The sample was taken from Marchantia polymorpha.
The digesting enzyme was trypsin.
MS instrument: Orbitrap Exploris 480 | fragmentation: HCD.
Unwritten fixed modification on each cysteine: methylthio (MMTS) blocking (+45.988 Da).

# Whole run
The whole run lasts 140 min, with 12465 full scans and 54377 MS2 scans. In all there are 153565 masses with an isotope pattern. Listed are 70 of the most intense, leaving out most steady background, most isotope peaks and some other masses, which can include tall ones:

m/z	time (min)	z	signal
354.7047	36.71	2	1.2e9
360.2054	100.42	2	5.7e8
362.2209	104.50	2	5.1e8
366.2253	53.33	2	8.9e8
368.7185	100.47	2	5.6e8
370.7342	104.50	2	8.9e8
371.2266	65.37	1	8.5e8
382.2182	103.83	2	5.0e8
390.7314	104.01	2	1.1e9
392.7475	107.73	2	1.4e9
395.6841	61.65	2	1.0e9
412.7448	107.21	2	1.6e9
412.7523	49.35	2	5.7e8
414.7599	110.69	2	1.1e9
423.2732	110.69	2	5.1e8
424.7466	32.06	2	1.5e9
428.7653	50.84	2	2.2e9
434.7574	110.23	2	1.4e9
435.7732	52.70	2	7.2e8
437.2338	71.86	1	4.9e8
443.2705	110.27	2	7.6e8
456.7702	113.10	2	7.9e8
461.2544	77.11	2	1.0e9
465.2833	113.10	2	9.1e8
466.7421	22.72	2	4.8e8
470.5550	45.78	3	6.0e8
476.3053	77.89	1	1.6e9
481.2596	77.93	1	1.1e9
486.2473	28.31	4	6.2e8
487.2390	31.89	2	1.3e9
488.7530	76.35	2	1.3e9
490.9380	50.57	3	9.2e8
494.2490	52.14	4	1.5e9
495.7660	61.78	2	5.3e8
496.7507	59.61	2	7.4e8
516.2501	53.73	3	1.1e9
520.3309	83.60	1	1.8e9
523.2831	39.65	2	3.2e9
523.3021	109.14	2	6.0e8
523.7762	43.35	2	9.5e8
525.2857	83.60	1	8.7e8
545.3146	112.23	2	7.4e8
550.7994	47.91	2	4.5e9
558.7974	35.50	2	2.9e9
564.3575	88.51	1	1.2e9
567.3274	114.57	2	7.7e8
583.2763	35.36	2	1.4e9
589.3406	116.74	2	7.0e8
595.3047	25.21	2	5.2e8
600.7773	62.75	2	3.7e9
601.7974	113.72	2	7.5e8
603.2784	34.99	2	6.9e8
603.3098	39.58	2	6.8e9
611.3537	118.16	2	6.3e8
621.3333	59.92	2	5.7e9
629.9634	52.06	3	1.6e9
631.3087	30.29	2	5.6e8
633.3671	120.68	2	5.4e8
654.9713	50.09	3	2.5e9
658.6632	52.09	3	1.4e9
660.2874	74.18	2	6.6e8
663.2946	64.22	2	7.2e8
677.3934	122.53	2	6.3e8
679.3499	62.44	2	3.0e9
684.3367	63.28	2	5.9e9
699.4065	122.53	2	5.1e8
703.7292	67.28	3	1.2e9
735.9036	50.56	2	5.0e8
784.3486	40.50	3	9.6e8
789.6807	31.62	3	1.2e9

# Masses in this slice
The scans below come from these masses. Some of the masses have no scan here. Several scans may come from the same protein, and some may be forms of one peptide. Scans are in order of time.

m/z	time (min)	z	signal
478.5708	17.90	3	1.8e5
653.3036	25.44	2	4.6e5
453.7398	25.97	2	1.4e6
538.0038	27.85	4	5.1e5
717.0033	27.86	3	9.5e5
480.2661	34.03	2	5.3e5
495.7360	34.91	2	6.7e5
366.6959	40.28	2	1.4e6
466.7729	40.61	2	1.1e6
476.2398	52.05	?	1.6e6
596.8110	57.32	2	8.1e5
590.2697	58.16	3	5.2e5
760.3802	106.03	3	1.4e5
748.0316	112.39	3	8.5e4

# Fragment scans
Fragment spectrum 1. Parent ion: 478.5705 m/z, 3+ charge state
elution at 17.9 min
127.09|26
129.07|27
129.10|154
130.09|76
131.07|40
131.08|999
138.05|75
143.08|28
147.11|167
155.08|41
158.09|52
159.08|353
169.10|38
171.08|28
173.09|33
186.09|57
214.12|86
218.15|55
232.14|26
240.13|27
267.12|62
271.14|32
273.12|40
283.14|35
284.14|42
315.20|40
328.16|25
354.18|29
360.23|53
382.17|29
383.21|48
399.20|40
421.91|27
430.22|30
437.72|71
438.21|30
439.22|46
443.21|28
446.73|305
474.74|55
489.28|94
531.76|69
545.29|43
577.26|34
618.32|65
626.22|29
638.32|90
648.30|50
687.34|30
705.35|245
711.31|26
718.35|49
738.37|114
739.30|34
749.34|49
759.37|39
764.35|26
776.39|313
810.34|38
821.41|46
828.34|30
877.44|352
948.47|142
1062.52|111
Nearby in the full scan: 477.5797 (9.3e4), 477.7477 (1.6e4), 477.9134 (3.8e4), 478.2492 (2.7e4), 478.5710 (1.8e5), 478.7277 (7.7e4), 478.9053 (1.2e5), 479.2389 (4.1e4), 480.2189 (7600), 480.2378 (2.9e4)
Identified fragments: int. AG at 129.07; y1-H2O at 129.10; y1-NH3 at 130.09; a2 at 131.08; y1 at 147.11; int. AT-H2O at 155.08; int. NA-CO at 158.09; b2 at 159.08; int. AT at 173.09; int. NA at 186.09; int. VN at 214.12; int. GVN at 271.14; b4 at 273.12; int. GGVN at 328.16; b5-H2O at 354.18; y3 at 360.23; y8-H2O^2 at 430.22; y8^2 at 439.22; y9^2 at 474.74; y4 at 489.28; y10^2 at 531.76; y5 at 618.32; y13^2 at 638.32; y6-H2O at 687.34; y6 at 705.35; y7-NH3 at 759.37; y7 at 776.39; y8 at 877.44; y9 at 948.47; y10 at 1062.52
Top candidate: SAGGVNATASEEGRK
ID confidence: high, 99%
From: Uncharacterized protein (Mp_1g07380, A0AAF6AMJ4)

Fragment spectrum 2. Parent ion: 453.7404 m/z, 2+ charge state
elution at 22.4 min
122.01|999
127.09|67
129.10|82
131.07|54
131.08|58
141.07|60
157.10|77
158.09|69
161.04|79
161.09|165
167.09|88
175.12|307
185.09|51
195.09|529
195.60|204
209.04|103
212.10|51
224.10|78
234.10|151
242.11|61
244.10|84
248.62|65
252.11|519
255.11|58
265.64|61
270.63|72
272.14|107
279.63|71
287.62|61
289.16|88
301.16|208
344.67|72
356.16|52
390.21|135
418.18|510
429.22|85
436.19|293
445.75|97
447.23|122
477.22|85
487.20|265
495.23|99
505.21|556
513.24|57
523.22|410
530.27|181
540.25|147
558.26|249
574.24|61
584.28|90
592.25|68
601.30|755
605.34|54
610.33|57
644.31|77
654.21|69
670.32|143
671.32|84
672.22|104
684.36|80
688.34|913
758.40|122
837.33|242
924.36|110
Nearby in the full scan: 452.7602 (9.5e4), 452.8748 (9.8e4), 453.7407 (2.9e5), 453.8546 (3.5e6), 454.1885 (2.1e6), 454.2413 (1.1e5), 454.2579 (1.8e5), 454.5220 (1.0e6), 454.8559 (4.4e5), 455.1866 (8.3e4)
Identified fragments: no assignments
Top candidate: no reliable match

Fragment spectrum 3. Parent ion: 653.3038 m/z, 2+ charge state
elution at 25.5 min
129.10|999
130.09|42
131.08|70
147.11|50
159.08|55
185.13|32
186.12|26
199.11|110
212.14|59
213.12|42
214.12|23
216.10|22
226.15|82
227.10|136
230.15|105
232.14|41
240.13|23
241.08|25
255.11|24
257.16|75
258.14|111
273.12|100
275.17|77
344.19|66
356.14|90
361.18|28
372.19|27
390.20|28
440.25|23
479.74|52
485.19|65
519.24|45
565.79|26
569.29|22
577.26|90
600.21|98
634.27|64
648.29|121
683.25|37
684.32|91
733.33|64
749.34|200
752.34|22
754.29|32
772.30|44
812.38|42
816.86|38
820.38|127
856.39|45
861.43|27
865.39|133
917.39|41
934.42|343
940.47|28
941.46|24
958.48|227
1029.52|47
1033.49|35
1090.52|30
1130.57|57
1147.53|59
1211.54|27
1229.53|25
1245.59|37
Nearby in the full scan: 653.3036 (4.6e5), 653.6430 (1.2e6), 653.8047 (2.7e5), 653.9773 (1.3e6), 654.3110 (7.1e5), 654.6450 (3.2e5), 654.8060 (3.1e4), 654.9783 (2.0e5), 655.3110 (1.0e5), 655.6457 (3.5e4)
Compared with scan 1, this peptide measures about 128.10 Da lighter. Recurring here: scan 1's b2 and b4. Moved by the same mass: that scan's y3 to 232.14 (y2 here), y4 to 361.18 (y3 here), y6 to 577.26 (y5 here), y7 to 648.29 (y6 here), y8 to 749.34 (y7 here).
Identified fragments: a2 at 131.08; b2 at 159.08; int. GGV at 214.12; b3 at 216.10; y2 at 232.14; b4-H2O at 255.11; b4 at 273.12; a5 at 344.19; y3 at 361.18; b5 at 372.19; y5 at 577.26; y6 at 648.29; y7 at 749.34; y8 at 820.38; y9-NH3 at 917.39; y9 at 934.42; y10 at 1033.49; y11 at 1090.52; y12 at 1147.53
Top candidate: SAGGVNATASEEGR
ID confidence: high, 99%
From: Uncharacterized protein (Mp_1g07380, A0AAF6AMJ4)
Likely interfering peptide: TKPEEEDTAPKVDEDQK/3 at m/z 653.64, with y1 at 147.11; b2 at 230.15; y2 at 275.17; y3 at 390.20; y4 at 519.24; y5 at 634.27; y6 at 733.33; y7 at 861.43; y8 at 958.48; y9 at 1029.52; y10 at 1130.57; y11 at 1245.59

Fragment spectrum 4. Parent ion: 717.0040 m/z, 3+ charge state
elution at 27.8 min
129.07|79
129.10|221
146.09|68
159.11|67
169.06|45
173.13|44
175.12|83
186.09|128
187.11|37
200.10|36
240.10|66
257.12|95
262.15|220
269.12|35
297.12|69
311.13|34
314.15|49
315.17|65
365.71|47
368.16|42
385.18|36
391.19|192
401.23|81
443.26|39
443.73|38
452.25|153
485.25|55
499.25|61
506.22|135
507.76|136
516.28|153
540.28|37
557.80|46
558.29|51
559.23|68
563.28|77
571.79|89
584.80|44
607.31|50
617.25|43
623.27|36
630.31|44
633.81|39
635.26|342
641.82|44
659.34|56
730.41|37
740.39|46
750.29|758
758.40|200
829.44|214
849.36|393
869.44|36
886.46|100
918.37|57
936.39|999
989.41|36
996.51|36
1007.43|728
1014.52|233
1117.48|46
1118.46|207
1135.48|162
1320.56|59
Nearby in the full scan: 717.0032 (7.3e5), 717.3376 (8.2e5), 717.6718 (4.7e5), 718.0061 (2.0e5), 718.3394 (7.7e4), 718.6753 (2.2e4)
Identified fragments: int. AG at 129.07; int. SV-CO at 159.11; y1 at 175.12; int. GQ at 186.09; int. SV at 187.11; int. QA at 200.10; int. QQ at 257.12; y2 at 262.15; int. GQQ at 314.15; b3 at 315.17; int. AGQQ at 385.18; y3 at 391.19; b4 at 443.26; b9^2 at 443.73; b10-NH3^2 at 499.25; y4 at 506.22; b10^2 at 507.76; b5-H2O at 540.28; b5 at 558.29; y10-H2O^2 at 559.23; b11-NH3^2 at 563.28; b11^2 at 571.79; b12^2 at 607.31; y5-H2O at 617.25; y11-H2O^2 at 623.27; y5 at 635.26; b13-H2O^2 at 641.82; b6 at 659.34; a7 at 730.41; b7-H2O at 740.39; y6 at 750.29; b7 at 758.40; b8 at 829.44; y7 at 849.36; b9-NH3 at 869.44; b9 at 886.46; y8-H2O at 918.37; y8 at 936.39; y9-H2O at 989.41; b10-H2O at 996.51; y9 at 1007.43; b10 at 1014.52; y10-H2O at 1117.48; y10-NH3 at 1118.46; y10 at 1135.48; y12 at 1320.56
Top candidate: KADKDTVAGQQASVDEDESR
ID confidence: high, 99%
From: Uncharacterized protein (Mp_1g07380, A0AAF6AMJ4)

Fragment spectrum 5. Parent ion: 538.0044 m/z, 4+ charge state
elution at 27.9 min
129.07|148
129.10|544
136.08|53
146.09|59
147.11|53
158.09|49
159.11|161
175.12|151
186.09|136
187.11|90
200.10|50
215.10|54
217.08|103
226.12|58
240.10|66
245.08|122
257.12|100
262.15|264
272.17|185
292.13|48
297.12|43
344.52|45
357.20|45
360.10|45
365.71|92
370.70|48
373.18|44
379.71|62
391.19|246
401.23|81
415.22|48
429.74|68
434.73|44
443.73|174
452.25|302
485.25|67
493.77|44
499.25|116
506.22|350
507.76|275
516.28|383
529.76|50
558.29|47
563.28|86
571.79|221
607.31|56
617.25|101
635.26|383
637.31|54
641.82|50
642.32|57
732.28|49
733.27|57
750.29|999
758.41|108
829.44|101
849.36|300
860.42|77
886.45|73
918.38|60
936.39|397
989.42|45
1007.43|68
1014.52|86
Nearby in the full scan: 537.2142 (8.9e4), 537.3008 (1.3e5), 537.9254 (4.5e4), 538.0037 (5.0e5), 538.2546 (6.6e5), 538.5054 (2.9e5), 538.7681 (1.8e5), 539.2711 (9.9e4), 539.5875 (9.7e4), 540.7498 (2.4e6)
The same neutral mass as scan 4, at another charge and at about the same time. Shared peaks include scan 4's y2, y3, y4, y5, y6, y7, y8 and y9.
Identified fragments: int. AG at 129.07; y1-NH3 at 158.09; int. SV-CO at 159.11; y1 at 175.12; int. GQ at 186.09; int. SV at 187.11; int. QA at 200.10; int. VD at 215.10; int. DT at 217.08; int. DE at 245.08; int. QQ at 257.12; y2 at 262.15; int. DED at 360.10; b7-H2O^2 at 370.70; y3-H2O at 373.18; b7^2 at 379.71; y3 at 391.19; b8^2 at 415.22; b9-H2O^2 at 434.73; b9^2 at 443.73; b10-NH3^2 at 499.25; y4 at 506.22; b10^2 at 507.76; b5 at 558.29; b11-NH3^2 at 563.28; b11^2 at 571.79; b12^2 at 607.31; y5-H2O at 617.25; y5 at 635.26; b13-H2O^2 at 641.82; b13-H2O^2 iso1 at 642.32; y6-H2O at 732.28; y6 at 750.29; b7 at 758.41; b8 at 829.44; y7 at 849.36; b9 at 886.45; y8-H2O at 918.38; y8 at 936.39; y9-H2O at 989.42; y9 at 1007.43; b10 at 1014.52
Top candidate: KADKDTVAGQQASVDEDESR
ID confidence: high, 99%
From: Uncharacterized protein (Mp_1g07380, A0AAF6AMJ4)

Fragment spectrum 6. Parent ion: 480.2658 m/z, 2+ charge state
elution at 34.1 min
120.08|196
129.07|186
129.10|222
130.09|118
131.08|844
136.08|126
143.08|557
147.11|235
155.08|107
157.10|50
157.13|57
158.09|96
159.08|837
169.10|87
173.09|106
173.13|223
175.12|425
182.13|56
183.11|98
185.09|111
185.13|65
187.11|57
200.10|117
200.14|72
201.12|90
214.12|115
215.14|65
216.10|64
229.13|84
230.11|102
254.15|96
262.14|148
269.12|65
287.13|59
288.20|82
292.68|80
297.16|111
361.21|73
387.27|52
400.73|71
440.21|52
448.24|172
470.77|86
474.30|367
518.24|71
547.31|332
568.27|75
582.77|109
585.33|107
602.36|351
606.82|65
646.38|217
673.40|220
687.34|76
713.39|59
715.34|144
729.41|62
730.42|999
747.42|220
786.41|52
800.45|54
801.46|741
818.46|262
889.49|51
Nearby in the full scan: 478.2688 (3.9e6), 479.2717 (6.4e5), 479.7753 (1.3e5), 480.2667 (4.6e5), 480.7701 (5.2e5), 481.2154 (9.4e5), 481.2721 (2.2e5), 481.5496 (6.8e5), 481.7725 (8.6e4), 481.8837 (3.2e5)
Identified fragments: int. AG at 129.07; a2 at 131.08; int. AA at 143.08; y1-NH3 at 158.09; b2 at 159.08; int. SV-H2O at 169.10; y1 at 175.12; int. SV at 187.11; int. AQ at 200.10; int. QS at 216.10; b3 at 230.11; b4-H2O at 269.12; b4 at 287.13; y2 at 288.20; y5-H2O^2 at 292.68; y3 at 387.27; y4 at 474.30; y5-NH3 at 585.33; y5 at 602.36; y6 at 673.40; y7-NH3 at 713.39; y7 at 730.42; y8 at 801.46
Top candidate: SAAGAQSVLR
ID confidence: high, 99%
From: Uncharacterized protein (Mp_1g07380, A0AAF6AMJ4)

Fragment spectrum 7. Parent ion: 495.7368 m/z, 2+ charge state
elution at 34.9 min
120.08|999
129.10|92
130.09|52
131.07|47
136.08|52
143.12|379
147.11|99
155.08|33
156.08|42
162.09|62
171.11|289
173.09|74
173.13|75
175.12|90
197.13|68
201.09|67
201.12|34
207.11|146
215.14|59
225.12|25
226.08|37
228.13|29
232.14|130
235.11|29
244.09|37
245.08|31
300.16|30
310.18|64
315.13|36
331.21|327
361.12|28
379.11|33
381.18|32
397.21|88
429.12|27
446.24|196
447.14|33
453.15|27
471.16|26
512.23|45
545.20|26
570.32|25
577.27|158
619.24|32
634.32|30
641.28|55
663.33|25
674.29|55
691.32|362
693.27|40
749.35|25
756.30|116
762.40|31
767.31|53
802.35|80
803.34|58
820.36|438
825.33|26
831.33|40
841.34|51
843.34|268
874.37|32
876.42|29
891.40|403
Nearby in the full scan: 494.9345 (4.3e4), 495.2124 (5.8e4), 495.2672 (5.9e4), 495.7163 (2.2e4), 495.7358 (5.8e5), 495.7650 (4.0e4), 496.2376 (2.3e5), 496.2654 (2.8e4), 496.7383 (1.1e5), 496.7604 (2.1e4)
Identified fragments: a2 at 143.12; b2 at 171.11; int. AE-CO at 173.09; y1 at 175.12; int. AE at 201.09; int. EN-H2O at 226.08; y2 at 232.14; int. EN at 244.09; b3 at 300.16; int. AEN at 315.13; y3 at 331.21; int. NMD at 361.12; y4 at 446.24; y5 at 577.27; y6-NH3 at 674.29; y6 at 691.32; y7-H2O at 802.35; y7-NH3 at 803.34; y7 at 820.36; y8-NH3 at 874.37; y8 at 891.40
Top candidate: VAENMDVGR
ID confidence: high, 99%
From: Uncharacterized protein (Mp_1g07380, A0AAF6AMJ4)
Likely interfering peptide: FSDEDSYK/2 at m/z 495.70, with y1 at 147.11; b2 at 235.11; y2 at 310.18; y3 at 397.21; y4 at 512.23; y5 at 641.28; y6 at 756.30; y7 at 843.34

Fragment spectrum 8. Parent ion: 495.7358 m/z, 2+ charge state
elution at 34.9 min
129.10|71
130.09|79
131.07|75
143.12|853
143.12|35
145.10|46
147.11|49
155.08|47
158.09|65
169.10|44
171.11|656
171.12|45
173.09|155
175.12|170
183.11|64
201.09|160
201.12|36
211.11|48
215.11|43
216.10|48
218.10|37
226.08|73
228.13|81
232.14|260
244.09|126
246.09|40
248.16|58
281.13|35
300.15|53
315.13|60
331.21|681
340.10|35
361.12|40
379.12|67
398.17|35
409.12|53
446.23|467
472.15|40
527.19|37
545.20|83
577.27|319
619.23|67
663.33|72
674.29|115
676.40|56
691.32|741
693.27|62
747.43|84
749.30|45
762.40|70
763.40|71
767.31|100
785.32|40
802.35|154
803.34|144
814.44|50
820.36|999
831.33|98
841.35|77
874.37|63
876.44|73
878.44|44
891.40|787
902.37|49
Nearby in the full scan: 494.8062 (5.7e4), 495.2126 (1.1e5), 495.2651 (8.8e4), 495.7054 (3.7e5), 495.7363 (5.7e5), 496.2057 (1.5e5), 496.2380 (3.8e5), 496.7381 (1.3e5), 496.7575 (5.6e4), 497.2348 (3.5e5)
The same precursor as scan 7 and at about the same time. Recurring here: scan 7's y1, y2, y3, y4, y5, y6, y7 and y8.
Identified fragments: a2 at 143.12; y1-NH3 at 158.09; b2 at 171.11; int. AE-CO at 173.09; y1 at 175.12; int. AE at 201.09; y2-NH3 at 215.11; int. EN-CO at 216.10; int. NM-CO at 218.10; int. EN-H2O at 226.08; y2 at 232.14; int. EN at 244.09; int. NM at 246.09; b3 at 300.15; int. AEN at 315.13; y3 at 331.21; int. NMD at 361.12; y4 at 446.23; y5 at 577.27; y6-NH3 at 674.29; y6 at 691.32; y7-H2O at 802.35; y7-NH3 at 803.34; y7 at 820.36; y8-NH3 at 874.37; y8 at 891.40
Top candidate: VAENMDVGR
ID confidence: high, 99%
From: Uncharacterized protein (Mp_1g07380, A0AAF6AMJ4)

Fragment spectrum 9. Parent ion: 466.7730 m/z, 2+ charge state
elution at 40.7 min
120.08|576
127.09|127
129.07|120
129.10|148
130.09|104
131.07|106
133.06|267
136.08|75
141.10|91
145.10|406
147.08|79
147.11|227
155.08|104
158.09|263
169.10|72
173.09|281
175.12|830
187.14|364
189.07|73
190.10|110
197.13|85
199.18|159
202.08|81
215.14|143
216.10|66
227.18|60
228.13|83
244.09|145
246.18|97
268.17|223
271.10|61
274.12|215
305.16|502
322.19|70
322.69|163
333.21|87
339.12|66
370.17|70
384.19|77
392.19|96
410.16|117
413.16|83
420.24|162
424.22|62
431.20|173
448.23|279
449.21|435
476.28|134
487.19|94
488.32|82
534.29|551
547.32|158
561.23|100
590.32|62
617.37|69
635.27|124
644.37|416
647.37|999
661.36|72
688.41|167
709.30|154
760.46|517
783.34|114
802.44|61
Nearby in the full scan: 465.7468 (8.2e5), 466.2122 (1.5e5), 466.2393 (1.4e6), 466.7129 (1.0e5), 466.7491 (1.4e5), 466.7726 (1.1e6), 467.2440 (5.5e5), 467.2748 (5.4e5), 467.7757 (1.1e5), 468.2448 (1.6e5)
Identified fragments: y1-H2O at 129.10; y1-NH3 at 130.09; a2 at 145.10; y1 at 147.11; b2-H2O at 155.08; b2 at 173.09; y2 at 246.18; b3-H2O at 268.17; y3 at 333.21; y4 at 420.24; y5 at 534.29; y6 at 647.37; y7 at 760.46
Top candidate: ATILNSSVK
ID confidence: high, 99%
From: Uncharacterized protein (Mp_1g07380, A0AAF6AMJ4)

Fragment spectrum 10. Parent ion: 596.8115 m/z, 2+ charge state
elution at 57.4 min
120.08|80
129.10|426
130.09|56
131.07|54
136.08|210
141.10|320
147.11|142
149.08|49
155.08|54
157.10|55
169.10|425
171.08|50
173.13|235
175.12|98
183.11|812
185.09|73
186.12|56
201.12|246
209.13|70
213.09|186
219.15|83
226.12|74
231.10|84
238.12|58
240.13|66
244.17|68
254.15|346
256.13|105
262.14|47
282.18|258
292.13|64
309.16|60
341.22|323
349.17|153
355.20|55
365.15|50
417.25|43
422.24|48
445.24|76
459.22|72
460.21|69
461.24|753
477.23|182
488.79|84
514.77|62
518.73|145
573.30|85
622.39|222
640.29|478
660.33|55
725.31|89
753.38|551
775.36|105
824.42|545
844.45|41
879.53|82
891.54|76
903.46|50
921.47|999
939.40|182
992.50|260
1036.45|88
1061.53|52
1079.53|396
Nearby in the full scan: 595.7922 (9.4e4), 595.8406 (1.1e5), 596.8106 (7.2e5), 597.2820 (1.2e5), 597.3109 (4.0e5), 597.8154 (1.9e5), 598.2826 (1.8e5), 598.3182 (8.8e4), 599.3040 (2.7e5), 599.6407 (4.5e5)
Identified fragments: y1-H2O at 129.10; y1-NH3 at 130.09; immonium Y at 136.08; int. AP-CO at 141.10; y1 at 147.11; int. AP at 169.10; a2 at 173.13; b2-H2O at 183.11; b2 at 201.12; int. SAP-H2O at 238.12; int. APA at 240.13; a3 at 244.17; b3-H2O at 254.15; int. SAP at 256.13; y2 at 262.14; int. PAL at 282.18; int. YQ at 292.13; y3 at 349.17; b5-H2O at 422.24; int. PALY at 445.24; y4-H2O at 459.22; y4-NH3 at 460.21; y8^2 at 461.24; y4 at 477.23; int. PALYQ at 573.30; y5 at 640.29; int. PALYQS at 660.33; y6 at 753.38; y7 at 824.42; b8 at 844.45; y8-H2O at 903.46; y8 at 921.47; y9 at 992.50; y10-H2O at 1061.53; y10 at 1079.53
Top candidate: ISAPALYQSDK
ID confidence: high, 99%
From: Uncharacterized protein (Mp_1g07380, A0AAF6AMJ4)

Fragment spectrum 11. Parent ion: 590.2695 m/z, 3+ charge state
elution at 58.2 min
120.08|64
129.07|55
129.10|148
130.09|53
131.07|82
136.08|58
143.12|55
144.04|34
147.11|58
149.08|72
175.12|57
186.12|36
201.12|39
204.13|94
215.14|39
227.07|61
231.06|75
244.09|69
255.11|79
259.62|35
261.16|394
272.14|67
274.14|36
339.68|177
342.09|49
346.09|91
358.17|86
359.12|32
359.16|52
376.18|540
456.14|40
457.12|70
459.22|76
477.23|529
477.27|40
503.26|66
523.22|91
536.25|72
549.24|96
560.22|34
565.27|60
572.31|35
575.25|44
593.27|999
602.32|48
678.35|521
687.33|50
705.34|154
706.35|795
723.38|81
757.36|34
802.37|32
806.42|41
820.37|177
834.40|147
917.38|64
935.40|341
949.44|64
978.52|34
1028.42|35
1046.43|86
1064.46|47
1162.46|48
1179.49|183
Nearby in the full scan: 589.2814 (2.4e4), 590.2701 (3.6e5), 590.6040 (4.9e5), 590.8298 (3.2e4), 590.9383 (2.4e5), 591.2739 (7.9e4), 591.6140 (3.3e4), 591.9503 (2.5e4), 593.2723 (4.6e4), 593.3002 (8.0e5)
Identified fragments: y1-H2O at 129.10; y1-NH3 at 130.09; immonium Y at 136.08; y1 at 147.11; y2-H2O at 186.12; y2 at 204.13; int. LT at 215.14; int. DD at 231.06; int. QD at 244.09; b2-NH3 at 255.11; b4-H2O^2 at 259.62; y3 at 261.16; b2 at 272.14; int. DDD at 346.09; y4-H2O at 358.17; int. QDD at 359.12; y4 at 376.18; y5-H2O at 459.22; y5 at 477.23; y10-H2O^2 at 523.22; b4 at 536.25; a5 at 565.27; y6-H2O at 572.31; b5 at 593.27; a6 at 678.35; y7-H2O at 687.33; y7 at 705.34; b6 at 706.35; y8 at 820.37; b7 at 834.40; y9-H2O at 917.38; y9 at 935.40; b8 at 949.44; y10-NH3 at 1046.43; b9 at 1064.46; b10-NH3 at 1162.46; b10 at 1179.49
Top candidate: DRYTGLQDDDLTN(deam)GGK
ID confidence: high, 99%
From: Uncharacterized protein (Mp_1g07380, A0AAF6AMJ4)

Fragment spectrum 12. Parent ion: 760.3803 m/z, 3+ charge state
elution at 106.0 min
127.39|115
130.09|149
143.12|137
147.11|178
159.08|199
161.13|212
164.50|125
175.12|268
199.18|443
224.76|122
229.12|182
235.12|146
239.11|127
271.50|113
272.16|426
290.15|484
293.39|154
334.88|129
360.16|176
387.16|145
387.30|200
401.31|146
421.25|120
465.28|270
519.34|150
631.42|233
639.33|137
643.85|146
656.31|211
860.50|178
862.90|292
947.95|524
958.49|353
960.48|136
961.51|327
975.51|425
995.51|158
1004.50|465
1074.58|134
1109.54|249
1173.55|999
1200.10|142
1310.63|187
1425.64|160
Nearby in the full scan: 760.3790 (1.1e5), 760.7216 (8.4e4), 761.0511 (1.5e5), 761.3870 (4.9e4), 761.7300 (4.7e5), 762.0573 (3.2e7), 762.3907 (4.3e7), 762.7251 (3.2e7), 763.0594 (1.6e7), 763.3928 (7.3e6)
Identified fragments: b2 at 159.08; y1 at 175.12; int. ID at 229.12; int. HP at 235.12; b3 at 272.16; y2 at 290.15; y3-H2O at 387.16; y15^2 at 862.90; y17^2 at 947.95; b19^2 at 995.51; y18^2 at 1004.50; y10 at 1173.55; y11 at 1310.63; y12 at 1425.64
Top candidate: TGILGIEAVDHPNEMALIDDR
ID confidence: fairly high, 90%
From: Uncharacterized protein (Mp_1g07380, A0AAF6AMJ4)

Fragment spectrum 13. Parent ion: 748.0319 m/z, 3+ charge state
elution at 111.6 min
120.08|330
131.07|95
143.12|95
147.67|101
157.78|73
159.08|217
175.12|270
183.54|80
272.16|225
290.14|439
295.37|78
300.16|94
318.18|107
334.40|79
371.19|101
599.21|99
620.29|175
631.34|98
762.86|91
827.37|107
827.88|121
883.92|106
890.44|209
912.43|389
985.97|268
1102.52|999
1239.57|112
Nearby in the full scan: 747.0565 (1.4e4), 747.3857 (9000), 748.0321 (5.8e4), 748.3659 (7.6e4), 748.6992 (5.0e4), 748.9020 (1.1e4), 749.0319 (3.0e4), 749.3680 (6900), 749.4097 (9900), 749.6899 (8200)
Identified fragments: immonium F at 120.08; b2 at 159.08; y1 at 175.12; b3 at 272.16; y2 at 290.14; int. GIE at 300.16; int. GIF at 318.18; int. GIEA at 371.19; y11^2 at 620.29; y5 at 631.34; y14^2 at 762.86; y15^2 at 827.37; y15^2 iso1 at 827.88; y16^2 at 883.92; y8 at 890.44; y17^2 at 912.43; y18^2 at 985.97; y10 at 1102.52; y11 at 1239.57
Top candidate: TGIFGIEAVDHPDGMALIDDR
ID confidence: high, 99%
From: Uncharacterized protein (Mp_1g07380, A0AAF6AMJ4)

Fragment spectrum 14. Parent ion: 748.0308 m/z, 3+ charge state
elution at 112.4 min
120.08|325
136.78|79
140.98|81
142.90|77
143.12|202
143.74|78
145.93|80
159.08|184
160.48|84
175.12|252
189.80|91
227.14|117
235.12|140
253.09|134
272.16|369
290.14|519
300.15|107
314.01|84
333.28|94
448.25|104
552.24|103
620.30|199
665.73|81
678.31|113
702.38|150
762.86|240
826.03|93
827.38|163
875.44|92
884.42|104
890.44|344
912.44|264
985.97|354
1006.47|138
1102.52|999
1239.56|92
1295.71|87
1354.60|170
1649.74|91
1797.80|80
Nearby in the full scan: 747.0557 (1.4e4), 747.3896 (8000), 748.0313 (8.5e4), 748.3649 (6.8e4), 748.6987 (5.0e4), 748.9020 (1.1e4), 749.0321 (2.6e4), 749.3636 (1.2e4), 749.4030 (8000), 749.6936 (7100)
Same precursor as scan 13. Shared peaks include scan 13's y8, y10, y11, y11^2, y14^2, y15^2, y17^2 and y18^2.
Identified fragments: immonium F at 120.08; b2 at 159.08; y1 at 175.12; int. HP at 235.12; int. DH at 253.09; b3 at 272.16; y2 at 290.14; int. GIE at 300.15; y11^2 at 620.30; y6 at 702.38; y14^2 at 762.86; y15^2 at 827.38; y8 at 890.44; y17^2 at 912.44; y18^2 at 985.97; y10 at 1102.52; y11 at 1239.56; y12 at 1354.60
Top candidate: TGIFGIEAVDHPDGMALIDDR
ID confidence: high, 99%
From: Uncharacterized protein (Mp_1g07380, A0AAF6AMJ4)

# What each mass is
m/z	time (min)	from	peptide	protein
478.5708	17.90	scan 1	SAGGVNATASEEGRK	Uncharacterized protein (A0AAF6AMJ4)
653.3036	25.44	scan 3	SAGGVNATASEEGR	Uncharacterized protein (A0AAF6AMJ4)
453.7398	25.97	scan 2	unlabelled	-
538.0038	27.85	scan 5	KADKDTVAGQQASVDEDESR	Uncharacterized protein (A0AAF6AMJ4)
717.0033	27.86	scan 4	KADKDTVAGQQASVDEDESR	Uncharacterized protein (A0AAF6AMJ4)
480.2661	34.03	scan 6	SAAGAQSVLR	Uncharacterized protein (A0AAF6AMJ4)
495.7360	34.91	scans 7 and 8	VAENMDVGR	Uncharacterized protein (A0AAF6AMJ4)
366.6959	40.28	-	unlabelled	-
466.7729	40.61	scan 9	ATILNSSVK	Uncharacterized protein (A0AAF6AMJ4)
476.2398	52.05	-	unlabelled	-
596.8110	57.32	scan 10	ISAPALYQSDK	Uncharacterized protein (A0AAF6AMJ4)
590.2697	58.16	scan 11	DRYTGLQDDDLTN(deam)GGK	Uncharacterized protein (A0AAF6AMJ4)
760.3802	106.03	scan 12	TGILGIEAVDHPNEMALIDDR	Uncharacterized protein (A0AAF6AMJ4)
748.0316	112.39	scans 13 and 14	TGIFGIEAVDHPDGMALIDDR	Uncharacterized protein (A0AAF6AMJ4)

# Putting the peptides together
- Scans 1, 3, 4, 5, 6, 7, 8, 9, 10, 11, 12, 13 and 14: 10 peptides of Uncharacterized protein (Mp_1g07380, A0AAF6AMJ4). These scans cover residues 405-424, 490-510, 547-567, 651-659, 682-692, 1794-1809, 1857-1865, 2027-2041 and 2443-2452 of its 3308 residues.